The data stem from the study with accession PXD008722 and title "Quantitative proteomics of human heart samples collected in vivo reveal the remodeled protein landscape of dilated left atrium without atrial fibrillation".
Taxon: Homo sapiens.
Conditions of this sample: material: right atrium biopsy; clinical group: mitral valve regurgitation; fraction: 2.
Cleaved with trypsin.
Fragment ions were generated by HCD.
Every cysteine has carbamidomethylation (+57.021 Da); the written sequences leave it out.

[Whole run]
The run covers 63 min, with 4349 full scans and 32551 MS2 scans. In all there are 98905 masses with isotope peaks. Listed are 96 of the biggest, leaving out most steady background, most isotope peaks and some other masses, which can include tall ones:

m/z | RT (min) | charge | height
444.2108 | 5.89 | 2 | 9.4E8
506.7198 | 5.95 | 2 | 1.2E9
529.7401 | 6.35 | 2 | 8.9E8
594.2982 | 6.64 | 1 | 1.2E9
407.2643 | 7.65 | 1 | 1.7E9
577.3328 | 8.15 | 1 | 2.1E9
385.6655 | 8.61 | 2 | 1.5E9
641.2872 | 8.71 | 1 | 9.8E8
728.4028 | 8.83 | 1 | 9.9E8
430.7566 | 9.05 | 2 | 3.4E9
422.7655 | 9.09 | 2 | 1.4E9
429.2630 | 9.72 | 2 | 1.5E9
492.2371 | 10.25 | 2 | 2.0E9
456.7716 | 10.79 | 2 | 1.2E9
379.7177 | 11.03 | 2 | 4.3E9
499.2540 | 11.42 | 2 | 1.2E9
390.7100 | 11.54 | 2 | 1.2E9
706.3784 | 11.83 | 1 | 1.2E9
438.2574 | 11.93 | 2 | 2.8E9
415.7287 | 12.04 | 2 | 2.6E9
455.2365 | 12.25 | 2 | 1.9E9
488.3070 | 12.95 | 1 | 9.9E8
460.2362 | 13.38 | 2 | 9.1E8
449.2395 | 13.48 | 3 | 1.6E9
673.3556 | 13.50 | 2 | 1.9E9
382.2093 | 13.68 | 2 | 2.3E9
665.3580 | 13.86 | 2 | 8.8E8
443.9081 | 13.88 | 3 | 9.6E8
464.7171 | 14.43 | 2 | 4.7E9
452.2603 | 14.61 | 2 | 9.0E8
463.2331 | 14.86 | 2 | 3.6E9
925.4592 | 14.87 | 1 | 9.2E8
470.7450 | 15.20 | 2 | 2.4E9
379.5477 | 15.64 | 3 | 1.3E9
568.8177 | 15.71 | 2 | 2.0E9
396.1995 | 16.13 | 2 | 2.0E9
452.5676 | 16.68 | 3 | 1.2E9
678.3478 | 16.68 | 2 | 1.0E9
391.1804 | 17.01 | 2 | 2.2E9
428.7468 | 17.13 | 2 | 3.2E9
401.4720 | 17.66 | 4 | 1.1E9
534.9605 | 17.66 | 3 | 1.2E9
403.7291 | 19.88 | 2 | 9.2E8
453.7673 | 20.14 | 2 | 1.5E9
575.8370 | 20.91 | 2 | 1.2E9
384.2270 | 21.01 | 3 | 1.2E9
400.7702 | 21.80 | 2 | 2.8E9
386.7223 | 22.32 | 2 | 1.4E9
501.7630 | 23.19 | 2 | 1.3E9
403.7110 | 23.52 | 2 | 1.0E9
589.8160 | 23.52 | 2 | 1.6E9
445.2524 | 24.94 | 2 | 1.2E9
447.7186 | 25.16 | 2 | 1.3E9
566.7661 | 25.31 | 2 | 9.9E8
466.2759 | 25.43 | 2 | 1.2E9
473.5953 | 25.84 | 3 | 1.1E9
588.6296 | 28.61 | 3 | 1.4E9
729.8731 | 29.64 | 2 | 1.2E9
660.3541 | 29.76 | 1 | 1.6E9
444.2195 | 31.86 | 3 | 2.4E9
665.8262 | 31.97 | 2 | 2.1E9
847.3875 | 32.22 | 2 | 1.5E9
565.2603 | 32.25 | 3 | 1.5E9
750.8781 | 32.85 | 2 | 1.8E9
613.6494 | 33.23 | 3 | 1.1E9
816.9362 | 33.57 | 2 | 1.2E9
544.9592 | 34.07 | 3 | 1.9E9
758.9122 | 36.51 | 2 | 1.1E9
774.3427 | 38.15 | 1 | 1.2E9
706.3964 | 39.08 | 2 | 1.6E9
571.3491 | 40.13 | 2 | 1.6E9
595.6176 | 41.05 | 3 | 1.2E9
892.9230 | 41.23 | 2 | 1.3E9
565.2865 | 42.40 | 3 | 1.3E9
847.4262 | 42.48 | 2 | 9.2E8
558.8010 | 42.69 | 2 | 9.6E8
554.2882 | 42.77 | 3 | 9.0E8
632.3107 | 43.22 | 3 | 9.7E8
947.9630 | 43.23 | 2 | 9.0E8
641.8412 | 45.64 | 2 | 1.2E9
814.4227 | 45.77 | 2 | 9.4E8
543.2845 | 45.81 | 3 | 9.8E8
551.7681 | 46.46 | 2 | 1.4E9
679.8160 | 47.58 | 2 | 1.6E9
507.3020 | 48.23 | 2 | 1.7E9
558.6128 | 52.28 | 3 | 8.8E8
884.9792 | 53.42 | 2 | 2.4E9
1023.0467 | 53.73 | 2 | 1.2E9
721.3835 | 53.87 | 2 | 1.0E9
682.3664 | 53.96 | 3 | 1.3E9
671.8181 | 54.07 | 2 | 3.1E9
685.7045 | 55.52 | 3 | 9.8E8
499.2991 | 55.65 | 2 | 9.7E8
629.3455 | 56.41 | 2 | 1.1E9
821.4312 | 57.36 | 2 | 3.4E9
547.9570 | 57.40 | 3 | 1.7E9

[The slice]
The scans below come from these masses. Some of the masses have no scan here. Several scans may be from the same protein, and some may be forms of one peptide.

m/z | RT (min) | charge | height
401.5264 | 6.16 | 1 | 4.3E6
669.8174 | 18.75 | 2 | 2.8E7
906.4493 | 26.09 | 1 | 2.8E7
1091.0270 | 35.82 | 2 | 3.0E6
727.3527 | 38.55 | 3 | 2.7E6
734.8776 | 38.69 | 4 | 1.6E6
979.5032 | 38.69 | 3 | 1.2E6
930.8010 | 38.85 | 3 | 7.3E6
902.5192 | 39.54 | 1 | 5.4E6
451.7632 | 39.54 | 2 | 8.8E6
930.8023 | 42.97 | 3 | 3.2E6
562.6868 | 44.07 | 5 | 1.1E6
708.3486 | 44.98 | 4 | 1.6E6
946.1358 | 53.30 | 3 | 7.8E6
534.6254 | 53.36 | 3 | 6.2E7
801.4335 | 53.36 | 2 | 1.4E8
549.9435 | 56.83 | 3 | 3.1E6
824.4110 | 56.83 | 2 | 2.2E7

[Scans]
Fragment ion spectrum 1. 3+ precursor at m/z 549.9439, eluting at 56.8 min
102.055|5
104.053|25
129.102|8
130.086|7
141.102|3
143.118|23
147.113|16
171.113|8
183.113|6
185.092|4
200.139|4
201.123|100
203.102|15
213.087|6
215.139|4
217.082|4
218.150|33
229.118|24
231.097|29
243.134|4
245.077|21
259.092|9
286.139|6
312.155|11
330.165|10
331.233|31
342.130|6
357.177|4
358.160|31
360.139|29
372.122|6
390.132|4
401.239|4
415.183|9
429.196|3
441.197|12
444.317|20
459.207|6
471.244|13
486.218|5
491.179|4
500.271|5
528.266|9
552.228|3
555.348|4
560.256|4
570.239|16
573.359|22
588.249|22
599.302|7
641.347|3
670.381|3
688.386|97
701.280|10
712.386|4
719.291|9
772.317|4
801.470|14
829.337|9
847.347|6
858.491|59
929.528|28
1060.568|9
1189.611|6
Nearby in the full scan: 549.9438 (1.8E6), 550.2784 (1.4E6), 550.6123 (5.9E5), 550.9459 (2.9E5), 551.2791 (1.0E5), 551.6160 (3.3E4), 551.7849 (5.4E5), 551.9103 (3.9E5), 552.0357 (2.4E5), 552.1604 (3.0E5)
Candidates, best first:
1. N(+0.98)LTEEMAGLDEIIAK: confident, 99%
Source protein: Myosin-6 (MYH6, P13533) (or a close relative)
Marked peaks: 102.055: immonium E | 104.053: immonium M | 129.102: y1-H2O+ | 130.086: y1-NH3+ | 143.118: internal GL-CO | 147.113: y1+ | 171.113: internal GL | 200.139: y2-H2O+ | 201.123: a2+ | 203.102: internal TE-CO | 213.087: internal TE-H2O | 215.139: internal LT | 217.082: internal DE-CO | 218.150: y2+ | 229.118: b2+ | 231.097: internal TE | 243.134: internal EI | 245.077: internal DE | 259.092: internal EE | 286.139: internal GLD | 312.155: b3-H2O+ | 330.165: b3+ | 331.233: y3+ | 342.130: internal TEE-H2O | 357.177: internal AGLD | 358.160: internal LDE | 360.139: internal TEE | 372.122: internal EEM-H2O | 390.132: internal EEM | 401.239: y7++ | 415.183: internal GLDE | 441.197: b4-H2O+ | 444.317: y4+ | 459.207: b4+ | 471.244: internal LDEI | 491.179: internal TEEM | 555.348: y5-H2O+ | 560.256: a5+ | 570.239: b5-H2O+ | 573.359: y5+ | 588.249: b5+ | 670.381: y6-H2O+ | 688.386: y6+ | 701.280: b6-H2O+ | 719.291: b6+ | 772.317: b7-H2O+ | 801.470: y7+ | 829.337: b8-H2O+ | 847.347: b8+ | 858.491: y8+ | 929.528: y9+ | 1060.568: y10+ | 1189.611: y11+

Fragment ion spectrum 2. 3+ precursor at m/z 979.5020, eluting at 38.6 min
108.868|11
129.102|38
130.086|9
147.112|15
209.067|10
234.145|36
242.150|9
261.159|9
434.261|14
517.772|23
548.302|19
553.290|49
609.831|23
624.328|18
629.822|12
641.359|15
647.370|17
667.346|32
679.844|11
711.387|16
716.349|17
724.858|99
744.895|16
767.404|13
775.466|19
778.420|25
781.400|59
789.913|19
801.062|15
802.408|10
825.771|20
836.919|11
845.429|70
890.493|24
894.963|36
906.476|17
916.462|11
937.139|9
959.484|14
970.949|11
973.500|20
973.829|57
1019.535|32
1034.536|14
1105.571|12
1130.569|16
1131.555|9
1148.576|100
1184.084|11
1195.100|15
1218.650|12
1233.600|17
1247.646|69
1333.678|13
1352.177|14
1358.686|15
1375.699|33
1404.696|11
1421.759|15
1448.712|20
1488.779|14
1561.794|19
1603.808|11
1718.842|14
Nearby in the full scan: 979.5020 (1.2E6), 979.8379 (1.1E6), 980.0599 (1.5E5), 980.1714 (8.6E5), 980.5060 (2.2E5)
Candidates, best first:
1. KALQEAHQQALDDLQVEEDKVNSLSK: confident, 99%
Source protein: Myosin-6 (MYH6, P13533)
Marked peaks: 129.102: y1-H2O+ | 130.086: y1-NH3+ | 147.112: y1+ | 234.145: y2+ | 242.150: internal LQ | 434.261: y4+ | 517.772: b9++ | 548.302: y5+ | 553.290: b10++ | 609.831: b11++ | 624.328: y11++ | 641.359: b6+ | 647.370: y6+ | 667.346: b12++ | 679.844: y12-NH3++ | 716.349: b13-NH3++ | 724.858: b13++ | 744.895: y13++ | 775.466: y7+ | 778.420: b7+ | 781.400: b14++ | 802.408: y14++ | 836.919: b15-NH3++ | 845.429: b15++ | 890.493: y8+ | 894.963: b16++ | 906.476: b8+ | 916.462: y16++ | 959.484: b17++ | 973.500: precursor-H2O+++ | 973.829: precursor-NH3+++ | 1019.535: y9+ | 1034.536: b9+ | 1105.571: b10+ | 1130.569: y10-H2O+ | 1131.555: y10-NH3+ | 1148.576: y10+ | 1184.084: y21++ | 1195.100: b21++ | 1218.650: b11+ | 1247.646: y11+ | 1333.678: b12+ | 1352.177: b24++ | 1358.686: y12-NH3+ | 1375.699: y12+ | 1404.696: y25++ | 1448.712: b13+ | 1488.779: y13+ | 1561.794: b14+ | 1603.808: y14+ | 1718.842: y15+

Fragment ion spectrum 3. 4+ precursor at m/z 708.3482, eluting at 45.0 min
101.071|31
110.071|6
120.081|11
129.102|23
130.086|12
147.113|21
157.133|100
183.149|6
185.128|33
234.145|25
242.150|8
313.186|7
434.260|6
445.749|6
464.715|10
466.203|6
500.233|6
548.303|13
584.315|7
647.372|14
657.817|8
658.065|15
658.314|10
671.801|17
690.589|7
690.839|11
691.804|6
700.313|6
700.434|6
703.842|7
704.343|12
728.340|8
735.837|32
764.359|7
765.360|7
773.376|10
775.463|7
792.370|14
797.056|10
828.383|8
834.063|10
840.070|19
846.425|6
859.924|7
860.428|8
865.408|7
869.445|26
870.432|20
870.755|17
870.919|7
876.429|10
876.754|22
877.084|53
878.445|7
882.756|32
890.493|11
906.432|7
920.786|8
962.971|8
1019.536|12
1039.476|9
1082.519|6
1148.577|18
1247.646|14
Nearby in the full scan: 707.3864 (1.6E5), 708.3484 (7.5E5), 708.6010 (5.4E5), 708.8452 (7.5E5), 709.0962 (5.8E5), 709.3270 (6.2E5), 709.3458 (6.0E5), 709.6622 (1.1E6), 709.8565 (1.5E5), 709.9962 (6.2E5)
Against scan 2, the neutral mass is about 106.12 Da lighter. The peaks in common include that scan's y4+, y5+, y6+, y7+, y8+, y9+, y10+ and y11+. Moved by the same mass, divided by the ion's charge: that scan's b13++ to 671.801 (b12++ here), b14++ to 728.340 (b13++ here), b15++ to 792.370 (b14++ here).
Candidates, best first:
1. ALQEAHQQALDDLQVEEDKVNSLSK, carrying a sodium ion in place of a proton (+21.982 Da) at an undetermined site: probable, 90%
Source protein: Myosin-6 (MYH6, P13533)
Marked peaks: 101.071: immonium Q | 110.071: immonium H | 129.102: y1-H2O+ | 130.086: y1-NH3+ | 147.113: y1+ | 157.133: a2+ | 185.128: b2+ | 234.145: y2+ | 242.150: internal LQ | 313.186: b3+ | 434.260: y4+ | 445.749: y8++ | 466.203: internal QEAH | 548.303: y5+ | 647.372: y6+ | 671.801: b12++ | 690.589: y24++++ | 690.839: y24++++ isotope | 703.842: precursor-H2O++++ | 728.340: b13++ | 773.376: y20+++ | 775.463: y7+ | 792.370: b14++ | 797.056: y21+++ | 840.070: y22+++ | 870.919: y15++ | 878.445: a8+ | 882.756: y23+++ | 890.493: y8+ | 906.432: b8+ | 962.971: y17++ | 1019.536: y9+ | 1082.519: y19-NH3++ | 1148.577: y10+ | 1247.646: y11+

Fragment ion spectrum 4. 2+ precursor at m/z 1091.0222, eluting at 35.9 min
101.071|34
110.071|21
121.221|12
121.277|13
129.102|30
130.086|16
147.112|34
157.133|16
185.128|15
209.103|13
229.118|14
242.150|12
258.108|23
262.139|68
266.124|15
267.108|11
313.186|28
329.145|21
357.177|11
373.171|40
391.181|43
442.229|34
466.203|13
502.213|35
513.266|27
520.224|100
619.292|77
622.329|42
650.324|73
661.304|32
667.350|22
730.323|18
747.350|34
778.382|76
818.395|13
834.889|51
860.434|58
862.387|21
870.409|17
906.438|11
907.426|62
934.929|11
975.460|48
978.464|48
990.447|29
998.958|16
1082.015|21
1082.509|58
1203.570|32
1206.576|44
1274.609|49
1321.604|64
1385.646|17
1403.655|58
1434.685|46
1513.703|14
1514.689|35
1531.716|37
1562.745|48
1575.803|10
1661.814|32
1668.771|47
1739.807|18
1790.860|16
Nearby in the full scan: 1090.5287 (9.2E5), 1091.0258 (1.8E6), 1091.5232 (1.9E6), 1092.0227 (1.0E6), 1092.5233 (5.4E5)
Against scan 3, the neutral mass is about 649.33 Da lighter. Recurring here: scan 3's b2+, b3+ and y1+.
Candidates, best first:
1. ALQEAHQQ(+0.98)ALDDLQVEEDK: confident, 99%
Source protein: Myosin-6 (MYH6, P13533)
Marked peaks: 101.071: immonium Q | 110.071: immonium H | 129.102: y1-H2O+ | 130.086: y1-NH3+ | 147.112: y1+ | 157.133: a2+ | 185.128: b2+ | 209.103: internal AH | 229.118: internal LD | 242.150: internal LQ | 258.108: internal QE | 262.139: y2+ | 266.124: internal HQ | 313.186: b3+ | 329.145: internal QEA | 357.177: internal DLQ | 373.171: y3-H2O+ | 391.181: y3+ | 442.229: b4+ | 466.203: internal QEAH | 502.213: y4-H2O+ | 513.266: b5+ | 520.224: y4+ | 619.292: y5+ | 622.329: a6+ | 650.324: b6+ | 661.304: b12++ | 730.323: y6-NH3+ | 747.350: y6+ | 778.382: b7+ | 834.889: y14++ | 860.434: y7+ | 870.409: y15++ | 907.426: b8+ | 934.929: y16++ | 975.460: y8+ | 978.464: b9+ | 990.447: y17-NH3++ | 998.958: y17++ | 1082.015: precursor-H2O++ | 1082.509: precursor-NH3++ | 1203.570: y10+ | 1206.576: b11+ | 1274.609: y11+ | 1321.604: b12+ | 1385.646: y12-H2O+ | 1403.655: y12+ | 1434.685: b13+ | 1513.703: y13-H2O+ | 1514.689: y13-NH3+ | 1531.716: y13+ | 1562.745: b14+ | 1661.814: b15+ | 1668.771: y14+ | 1739.807: y15+ | 1790.860: b16+

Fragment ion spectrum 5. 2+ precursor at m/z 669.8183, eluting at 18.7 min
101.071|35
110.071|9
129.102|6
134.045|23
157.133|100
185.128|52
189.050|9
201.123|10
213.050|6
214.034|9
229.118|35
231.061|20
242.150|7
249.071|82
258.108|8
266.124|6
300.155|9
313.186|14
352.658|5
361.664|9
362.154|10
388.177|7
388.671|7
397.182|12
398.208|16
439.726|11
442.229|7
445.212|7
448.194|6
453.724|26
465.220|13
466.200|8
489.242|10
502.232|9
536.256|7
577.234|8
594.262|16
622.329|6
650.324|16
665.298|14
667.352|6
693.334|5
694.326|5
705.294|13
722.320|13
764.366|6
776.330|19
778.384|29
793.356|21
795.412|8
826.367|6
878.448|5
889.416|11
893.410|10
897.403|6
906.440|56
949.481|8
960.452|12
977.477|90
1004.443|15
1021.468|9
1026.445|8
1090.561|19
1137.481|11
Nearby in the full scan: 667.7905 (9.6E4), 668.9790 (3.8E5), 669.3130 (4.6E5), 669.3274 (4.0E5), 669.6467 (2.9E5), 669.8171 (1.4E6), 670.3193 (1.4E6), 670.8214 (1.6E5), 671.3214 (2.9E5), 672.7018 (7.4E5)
Compared with scan 4, this peptide measures about 842.41 Da lighter. Recurring here: that scan's b2+, b3+, b4+, b6+ and b7+. Moved by the same mass: scan 4's y14+ to 826.367 (y7+ here), y15+ to 897.403 (y8+ here).
Candidates, best first:
1. ALQEAHQQALDD: confident, 99%
Source protein: Myosin-6 (MYH6, P13533) (or a close relative)
Marked peaks: 101.071: immonium Q | 110.071: immonium H | 134.045: y1+ | 157.133: a2+ | 185.128: b2+ | 201.123: internal LD-CO | 229.118: internal LD | 231.061: y2-H2O+ | 242.150: internal LQ | 249.071: y2+ | 258.108: internal QE | 266.124: internal HQ | 300.155: internal ALD | 313.186: b3+ | 362.154: y3+ | 442.229: b4+ | 445.212: b8-NH3++ | 453.724: b8++ | 465.220: internal AHQQ | 466.200: internal QEAH | 489.242: b9++ | 622.329: a6+ | 650.324: b6+ | 778.384: b7+ | 826.367: y7+ | 878.448: a8+ | 889.416: b8-NH3+ | 897.403: y8+ | 906.440: b8+ | 949.481: a9+ | 960.452: b9-NH3+ | 977.477: b9+ | 1026.445: y9+ | 1090.561: b10+ | 1137.481: y10-NH3+

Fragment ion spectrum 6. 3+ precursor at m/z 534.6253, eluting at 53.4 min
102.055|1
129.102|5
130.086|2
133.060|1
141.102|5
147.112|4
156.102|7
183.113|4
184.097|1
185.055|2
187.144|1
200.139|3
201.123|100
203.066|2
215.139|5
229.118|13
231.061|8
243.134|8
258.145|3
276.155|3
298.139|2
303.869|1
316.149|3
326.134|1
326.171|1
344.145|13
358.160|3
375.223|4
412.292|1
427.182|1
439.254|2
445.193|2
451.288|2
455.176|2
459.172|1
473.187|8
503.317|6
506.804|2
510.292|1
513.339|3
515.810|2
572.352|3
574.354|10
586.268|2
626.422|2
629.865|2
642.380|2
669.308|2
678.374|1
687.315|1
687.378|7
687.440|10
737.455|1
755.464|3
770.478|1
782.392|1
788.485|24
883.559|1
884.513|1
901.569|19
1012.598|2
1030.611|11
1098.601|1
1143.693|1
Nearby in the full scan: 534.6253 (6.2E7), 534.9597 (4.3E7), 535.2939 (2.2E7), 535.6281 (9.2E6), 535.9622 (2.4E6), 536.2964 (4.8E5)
Candidates, best first:
1. DIDDLELTLAKVEK: confident, 99%
Source protein: Myosin-6 (MYH6, P13533) (or a close relative)
Marked peaks: 102.055: immonium E | 129.102: y1-H2O+ | 130.086: y1-NH3+ | 147.112: y1+ | 187.144: internal LT-CO | 200.139: internal AK | 201.123: a2+ | 203.066: internal DD-CO | 215.139: internal LT | 229.118: b2+ | 231.061: internal DD | 243.134: internal LE | 258.145: y2-H2O+ | 276.155: y2+ | 316.149: a3+ | 326.134: b3-H2O+ | 344.145: b3+ | 358.160: internal DLE | 375.223: y3+ | 412.292: internal LAKV | 451.288: y8++ | 459.172: b4+ | 473.187: internal DDLE | 503.317: y4+ | 506.804: y9-H2O++ | 515.810: y9++ | 572.352: y10++ | 574.354: y5+ | 629.865: y11++ | 678.374: y12-H2O++ | 687.378: y12++ | 687.440: y6+ | 770.478: y7-H2O+ | 788.485: y7+ | 883.559: y8-H2O+ | 901.569: y8+ | 1012.598: y9-H2O+ | 1030.611: y9+ | 1143.693: y10+

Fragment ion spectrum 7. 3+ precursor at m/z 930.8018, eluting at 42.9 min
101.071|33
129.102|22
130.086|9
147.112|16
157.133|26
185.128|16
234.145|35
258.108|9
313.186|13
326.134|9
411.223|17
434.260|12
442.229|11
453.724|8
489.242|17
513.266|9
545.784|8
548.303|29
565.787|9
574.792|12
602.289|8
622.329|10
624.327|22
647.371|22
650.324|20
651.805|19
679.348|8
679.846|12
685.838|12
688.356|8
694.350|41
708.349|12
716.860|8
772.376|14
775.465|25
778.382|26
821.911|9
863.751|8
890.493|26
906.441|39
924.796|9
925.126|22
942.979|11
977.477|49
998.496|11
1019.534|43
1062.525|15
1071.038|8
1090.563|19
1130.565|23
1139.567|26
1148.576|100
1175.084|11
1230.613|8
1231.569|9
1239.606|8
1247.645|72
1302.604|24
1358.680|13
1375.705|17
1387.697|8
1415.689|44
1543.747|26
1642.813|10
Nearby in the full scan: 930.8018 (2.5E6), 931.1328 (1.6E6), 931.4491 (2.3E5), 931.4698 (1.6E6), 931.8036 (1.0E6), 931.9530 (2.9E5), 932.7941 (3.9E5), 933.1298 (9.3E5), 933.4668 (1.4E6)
Candidates, best first:
1. ALQEAHQQALDD(-18.01)LQVEEDKVNSLSK: possible, 45%
2. ALQEAHQQALD(-18.01)DLQVEEDKVNSLSK: possible, 40%
Positional isomers that this scan does not fully resolve.
Source protein: Myosin-6 (MYH6, P13533)
Marked peaks under the best match: 101.071: immonium Q | 129.102: y1-H2O+ | 130.086: y1-NH3+ | 147.112: y1+ | 157.133: a2+ | 185.128: b2+ | 234.145: y2+ | 258.108: internal QE | 313.186: b3+ | 326.134: internal LDD(-18.01) | 434.260: y4+ | 442.229: b4+ | 453.724: b8++ | 489.242: b9++ | 513.266: b5+ | 545.784: b10++ | 548.303: y5+ | 565.787: y10-H2O++ | 574.792: y10++ | 622.329: a6+ | 624.327: y11++ | 647.371: y6+ | 650.324: b6+ | 651.805: b12++ | 679.348: y12-H2O++ | 679.846: y12-NH3++ | 688.356: y12++ | 708.349: b13++ | 772.376: b14++ | 775.465: y7+ | 778.382: b7+ | 821.911: b15++ | 890.493: y8+ | 906.441: b8+ | 924.796: precursor-H2O+++ | 925.126: precursor-NH3+++ | 942.979: y17++ | 977.477: b9+ | 998.496: y18-NH3++ | 1019.534: y9+ | 1062.525: y19-NH3++ | 1071.038: y19++ | 1090.563: b10+ | 1130.565: y10-H2O+ | 1139.567: y20++ | 1148.576: y10+ | 1175.084: y21++ | 1230.613: y11-NH3+ | 1239.606: y22++ | 1247.645: y11+ | 1302.604: b12+ | 1358.680: y12-NH3+ | 1375.705: y12+ | 1387.697: a13+ | 1415.689: b13+ | 1543.747: b14+ | 1642.813: b15+

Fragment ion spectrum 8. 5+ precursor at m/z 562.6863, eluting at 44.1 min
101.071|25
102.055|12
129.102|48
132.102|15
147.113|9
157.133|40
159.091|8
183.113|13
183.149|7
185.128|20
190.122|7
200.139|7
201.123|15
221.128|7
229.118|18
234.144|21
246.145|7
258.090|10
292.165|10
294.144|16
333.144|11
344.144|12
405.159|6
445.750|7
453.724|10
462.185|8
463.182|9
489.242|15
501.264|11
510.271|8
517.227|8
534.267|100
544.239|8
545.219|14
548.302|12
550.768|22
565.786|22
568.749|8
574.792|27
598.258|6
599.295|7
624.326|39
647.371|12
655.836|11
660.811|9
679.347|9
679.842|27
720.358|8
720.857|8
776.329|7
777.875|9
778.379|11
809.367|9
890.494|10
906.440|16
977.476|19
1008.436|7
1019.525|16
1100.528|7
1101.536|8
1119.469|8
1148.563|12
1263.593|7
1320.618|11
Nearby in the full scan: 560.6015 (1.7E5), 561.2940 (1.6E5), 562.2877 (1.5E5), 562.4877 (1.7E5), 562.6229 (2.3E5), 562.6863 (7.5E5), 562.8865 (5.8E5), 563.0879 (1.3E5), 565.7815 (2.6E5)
Candidates, best first:
1. ALQEAHQQALDDLQVEEDKVNSLSK with an M+1 precursor: confident, 99%
Source protein: Myosin-6 (MYH6, P13533)
Marked peaks: 101.071: immonium Q | 102.055: immonium E | 129.102: y1-H2O+ | 147.113: y1+ | 157.133: a2+ | 183.113: internal SL-H2O | 185.128: b2+ | 201.123: internal SL | 229.118: internal LD | 234.144: y2+ | 344.144: internal LDD | 445.750: y8++ | 453.724: b8++ | 489.242: b9++ | 501.264: y9-H2O++ | 510.271: y9++ | 548.302: y5+ | 565.786: y10-H2O++ | 574.792: y10++ | 624.326: y11++ | 647.371: y6+ | 660.811: b12++ | 679.347: y12-H2O++ | 679.842: y12-NH3++ | 720.358: y19+++ | 778.379: b7+ | 890.494: y8+ | 906.440: b8+ | 977.476: b9+ | 1019.525: y9+ | 1320.618: b12+

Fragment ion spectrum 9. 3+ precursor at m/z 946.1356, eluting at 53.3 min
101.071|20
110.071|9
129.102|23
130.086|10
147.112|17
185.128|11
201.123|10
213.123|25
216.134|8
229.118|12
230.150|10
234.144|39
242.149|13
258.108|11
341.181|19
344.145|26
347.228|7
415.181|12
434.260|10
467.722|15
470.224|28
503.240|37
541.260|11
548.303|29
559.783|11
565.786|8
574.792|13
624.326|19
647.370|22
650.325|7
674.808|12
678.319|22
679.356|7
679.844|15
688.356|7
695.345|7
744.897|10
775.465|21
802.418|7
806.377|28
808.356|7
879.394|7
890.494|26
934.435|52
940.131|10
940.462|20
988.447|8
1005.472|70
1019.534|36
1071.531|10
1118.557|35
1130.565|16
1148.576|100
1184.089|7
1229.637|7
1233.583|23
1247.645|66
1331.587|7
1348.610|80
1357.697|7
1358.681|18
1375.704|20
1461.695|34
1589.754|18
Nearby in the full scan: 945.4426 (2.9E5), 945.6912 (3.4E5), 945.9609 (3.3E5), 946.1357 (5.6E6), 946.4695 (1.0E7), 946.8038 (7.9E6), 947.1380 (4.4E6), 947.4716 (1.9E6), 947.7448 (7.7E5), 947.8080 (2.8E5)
Compared with scan 3, this peptide measures about 6.02 Da heavier. Recurring here: that scan's y4+, y5+, y6+, y7+, y8+, y9+, y10+ and y11+. Shifted by that mass, divided by the ion's charge: that scan's b12++ to 674.808.
Candidates, best first:
1. (+27.99)-ALQEAHQQALDDLQVEEDKVNSLSK: likely, 80%
Source protein: Myosin-6 (MYH6, P13533), if the peptide is right
Marked peaks: 101.071: immonium Q | 110.071: immonium H | 129.102: y1-H2O+ | 130.086: y1-NH3+ | 147.112: y1+ | 185.128: a2+ | 201.123: internal SL | 213.123: b2+ | 216.134: y2-H2O+ | 229.118: internal LD | 234.144: y2+ | 242.149: internal LQ | 258.108: internal QE | 341.181: b3+ | 344.145: internal LDD | 347.228: y3+ | 415.181: internal ALDD | 434.260: y4+ | 467.722: b8++ | 470.224: b4+ | 503.240: b9++ | 541.260: b5+ | 548.303: y5+ | 559.783: b10++ | 565.786: y10-H2O++ | 574.792: y10++ | 624.326: y11++ | 647.370: y6+ | 650.325: a6+ | 674.808: b12++ | 678.319: b6+ | 679.356: y12-H2O++ | 679.844: y12-NH3++ | 688.356: y12++ | 744.897: y13++ | 775.465: y7+ | 802.418: y14++ | 806.377: b7+ | 890.494: y8+ | 934.435: b8+ | 940.131: precursor-H2O+++ | 940.462: precursor-NH3+++ | 988.447: b9-NH3+ | 1005.472: b9+ | 1019.534: y9+ | 1071.531: y19-NH3++ | 1118.557: b10+ | 1130.565: y10-H2O+ | 1148.576: y10+ | 1184.089: y21++ | 1229.637: y11-H2O+ | 1233.583: b11+ | 1247.645: y11+ | 1331.587: b12-NH3+ | 1348.610: b12+ | 1357.697: y12-H2O+ | 1358.681: y12-NH3+ | 1375.704: y12+ | 1461.695: b13+ | 1589.754: b14+

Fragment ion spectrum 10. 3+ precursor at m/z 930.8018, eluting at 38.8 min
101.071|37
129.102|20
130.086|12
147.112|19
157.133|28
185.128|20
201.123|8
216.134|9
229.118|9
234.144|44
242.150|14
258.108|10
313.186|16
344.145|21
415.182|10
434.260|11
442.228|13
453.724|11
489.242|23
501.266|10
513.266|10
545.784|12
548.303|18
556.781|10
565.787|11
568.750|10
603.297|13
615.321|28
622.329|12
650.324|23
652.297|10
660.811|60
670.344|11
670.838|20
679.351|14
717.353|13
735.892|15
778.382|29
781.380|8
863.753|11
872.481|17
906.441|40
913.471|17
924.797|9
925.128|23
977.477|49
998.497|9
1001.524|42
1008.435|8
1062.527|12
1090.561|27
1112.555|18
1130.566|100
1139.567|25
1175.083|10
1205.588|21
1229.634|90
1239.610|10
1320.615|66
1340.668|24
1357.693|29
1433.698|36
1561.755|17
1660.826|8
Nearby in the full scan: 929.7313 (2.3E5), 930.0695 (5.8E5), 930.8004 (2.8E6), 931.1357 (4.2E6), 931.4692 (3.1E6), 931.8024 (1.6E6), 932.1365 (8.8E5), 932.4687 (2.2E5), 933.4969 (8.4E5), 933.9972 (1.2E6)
Relative to scan 3, the neutral mass is about 39.98 Da lighter. The peaks in common include that scan's b2+, b3+, b8+, y1+, y2+, y4+ and y5+.
Candidates, best first:
1. ALQEAHQQALDDLQVEED(-18.01)KVNSLSK: probable, 85%
Source protein: Myosin-6 (MYH6, P13533)
Marked peaks: 101.071: immonium Q | 129.102: y1-H2O+ | 130.086: y1-NH3+ | 147.112: y1+ | 157.133: a2+ | 185.128: b2+ | 201.123: internal SL | 216.134: y2-H2O+ | 229.118: internal LD | 234.144: y2+ | 242.150: internal LQ | 258.108: internal QE | 313.186: b3+ | 344.145: internal LDD | 415.182: internal ALDD | 434.260: y4+ | 442.228: b4+ | 453.724: b8++ | 489.242: b9++ | 501.266: y9++ | 513.266: b5+ | 545.784: b10++ | 548.303: y5+ | 556.781: y10-H2O++ | 565.787: y10++ | 603.297: b11++ | 615.321: y11++ | 622.329: a6+ | 650.324: b6+ | 652.297: b12-NH3++ | 660.811: b12++ | 670.344: y12-H2O++ | 670.838: y12-NH3++ | 679.351: y12++ | 717.353: b13++ | 735.892: y13++ | 778.382: b7+ | 781.380: b14++ | 872.481: y8+ | 906.441: b8+ | 924.797: precursor-H2O+++ | 925.128: precursor-NH3+++ | 977.477: b9+ | 998.497: y18-NH3++ | 1001.524: y9+ | 1062.527: y19-NH3++ | 1090.561: b10+ | 1112.555: y10-H2O+ | 1130.566: y10+ | 1139.567: y20++ | 1175.083: y21++ | 1205.588: b11+ | 1229.634: y11+ | 1239.610: y22++ | 1320.615: b12+ | 1340.668: y12-NH3+ | 1357.693: y12+ | 1433.698: b13+ | 1561.755: b14+ | 1660.826: b15+

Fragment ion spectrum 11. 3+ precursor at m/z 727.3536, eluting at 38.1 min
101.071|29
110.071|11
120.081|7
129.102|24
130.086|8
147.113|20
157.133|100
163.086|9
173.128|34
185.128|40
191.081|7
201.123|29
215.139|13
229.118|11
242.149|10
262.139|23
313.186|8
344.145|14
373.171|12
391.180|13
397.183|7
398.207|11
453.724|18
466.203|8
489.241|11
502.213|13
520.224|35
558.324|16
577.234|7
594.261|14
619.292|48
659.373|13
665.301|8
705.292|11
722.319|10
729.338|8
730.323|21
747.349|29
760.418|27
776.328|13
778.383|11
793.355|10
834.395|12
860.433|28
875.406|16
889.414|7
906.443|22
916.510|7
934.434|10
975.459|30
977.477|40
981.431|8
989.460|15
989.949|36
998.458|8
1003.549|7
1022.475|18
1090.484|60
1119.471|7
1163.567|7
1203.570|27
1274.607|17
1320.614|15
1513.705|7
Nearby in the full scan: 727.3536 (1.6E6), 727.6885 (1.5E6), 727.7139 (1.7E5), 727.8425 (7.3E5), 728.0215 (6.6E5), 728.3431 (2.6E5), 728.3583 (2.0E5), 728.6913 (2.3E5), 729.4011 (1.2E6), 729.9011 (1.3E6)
Relative to scan 4, the neutral mass is about 0.99 Da lighter. Shared peaks include scan 4's y3+, y4+, y5+, y6+, y7+, y8+, y10+ and y11+. Shifted by that mass, divided by the ion's charge: scan 4's b8+ to 906.443, b9+ to 977.477, b12+ to 1320.614, y14++ to 834.395, y16++ to 934.434.
Candidates, best first:
1. ALQEAHQQALDDLQVEEDK: confident, 99%
Source protein: Myosin-6 (MYH6, P13533)
Marked peaks: 101.071: immonium Q | 110.071: immonium H | 129.102: y1-H2O+ | 130.086: y1-NH3+ | 147.113: y1+ | 157.133: a2+ | 185.128: b2+ | 201.123: internal LD-CO | 229.118: internal LD | 242.149: internal LQ | 262.139: y2+ | 313.186: b3+ | 344.145: internal LDD | 373.171: y3-H2O+ | 391.180: y3+ | 453.724: b8++ | 466.203: internal QEAH | 489.241: b9++ | 502.213: y4-H2O+ | 520.224: y4+ | 619.292: y5+ | 729.338: y6-H2O+ | 730.323: y6-NH3+ | 747.349: y6+ | 778.383: b7+ | 834.395: y14++ | 860.433: y7+ | 889.414: b8-NH3+ | 906.443: b8+ | 934.434: y16++ | 975.459: y8+ | 977.477: b9+ | 989.460: y17-H2O++ | 989.949: y17-NH3++ | 998.458: y17++ | 1090.484: y9+ | 1203.570: y10+ | 1274.607: y11+ | 1320.614: b12+ | 1513.705: y13-NH3+

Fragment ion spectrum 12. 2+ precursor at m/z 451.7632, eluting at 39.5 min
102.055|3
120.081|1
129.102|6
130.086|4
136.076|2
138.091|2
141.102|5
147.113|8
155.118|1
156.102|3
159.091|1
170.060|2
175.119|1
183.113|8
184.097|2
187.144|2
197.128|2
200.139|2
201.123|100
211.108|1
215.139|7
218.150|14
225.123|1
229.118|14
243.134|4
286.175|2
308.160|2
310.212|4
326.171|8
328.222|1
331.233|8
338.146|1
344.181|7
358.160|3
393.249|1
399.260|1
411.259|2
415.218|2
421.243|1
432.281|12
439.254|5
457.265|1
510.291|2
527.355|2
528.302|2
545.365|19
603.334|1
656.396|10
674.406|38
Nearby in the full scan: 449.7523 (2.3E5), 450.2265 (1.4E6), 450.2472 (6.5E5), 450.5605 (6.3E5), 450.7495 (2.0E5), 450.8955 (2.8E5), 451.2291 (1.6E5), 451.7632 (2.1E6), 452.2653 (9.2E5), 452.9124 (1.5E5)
Candidates, best first:
1. DLELTLAK: confident, 99%
Source protein: Myosin-6 (MYH6, P13533) (or a close relative)
Marked peaks: 102.055: immonium E | 129.102: y1-H2O+ | 130.086: y1-NH3+ | 147.113: y1+ | 187.144: internal LT-CO | 197.128: internal LT-H2O | 200.139: y2-H2O+ | 201.123: a2+ | 211.108: b2-H2O+ | 215.139: internal LT | 218.150: y2+ | 225.123: internal LE-H2O | 229.118: b2+ | 243.134: internal LE | 286.175: internal TLA | 310.212: internal LTL-H2O | 326.171: internal ELT-H2O | 328.222: internal LTL | 331.233: y3+ | 344.181: internal ELT | 358.160: b3+ | 399.260: internal LTLA | 432.281: y4+ | 457.265: internal LELT | 527.355: y5-H2O+ | 545.365: y5+ | 656.396: y6-H2O+ | 674.406: y6+

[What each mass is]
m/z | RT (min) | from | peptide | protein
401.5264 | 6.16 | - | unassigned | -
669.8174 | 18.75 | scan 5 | ALQEAHQQALDD | MYH6 (or a close relative)
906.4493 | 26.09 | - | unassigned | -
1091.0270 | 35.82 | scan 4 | ALQEAHQQ(+0.98)ALDDLQVEEDK | MYH6
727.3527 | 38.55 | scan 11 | ALQEAHQQALDDLQVEEDK | MYH6
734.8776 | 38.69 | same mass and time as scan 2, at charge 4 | KALQEAHQQALDDLQVEEDKVNSLSK | MYH6
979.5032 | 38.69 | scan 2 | KALQEAHQQALDDLQVEEDKVNSLSK | MYH6
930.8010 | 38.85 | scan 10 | ALQEAHQQALDDLQVEED(-18.01)KVNSLSK | MYH6
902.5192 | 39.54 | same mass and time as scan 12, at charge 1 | DLELTLAK | MYH6 (or a close relative)
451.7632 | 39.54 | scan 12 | DLELTLAK | MYH6 (or a close relative)
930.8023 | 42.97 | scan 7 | ALQEAHQQALDD(-18.01)LQVEEDKVNSLSK (site uncertain) | MYH6
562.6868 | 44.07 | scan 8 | ALQEAHQQALDDLQVEEDKVNSLSK with an M+1 precursor | MYH6
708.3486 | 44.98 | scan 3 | ALQEAHQQALDDLQVEEDKVNSLSK with a sodium ion in place of a proton (+21.982 Da); the site is not settled | MYH6
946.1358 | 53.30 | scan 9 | (+27.99)-ALQEAHQQALDDLQVEEDKVNSLSK (uncertain) | MYH6, if the peptide is right
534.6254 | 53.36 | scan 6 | DIDDLELTLAKVEK | MYH6 (or a close relative)
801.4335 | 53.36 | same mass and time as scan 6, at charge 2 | DIDDLELTLAKVEK | MYH6 (or a close relative)
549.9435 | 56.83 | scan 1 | N(+0.98)LTEEMAGLDEIIAK | MYH6 (or a close relative)
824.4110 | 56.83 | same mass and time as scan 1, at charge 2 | N(+0.98)LTEEMAGLDEIIAK | MYH6 (or a close relative)

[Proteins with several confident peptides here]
- Scans 1, 2, 3, 4, 5, 6, 7, 8, 10, 11 and 12: 7 peptides of Myosin-6 (MYH6, P13533). These scans cover residues 955-968, 979-993 and 999-1024 of its 1939 residues. 4 of the peptides could also come from a close relative. Scan 9 may belong here too.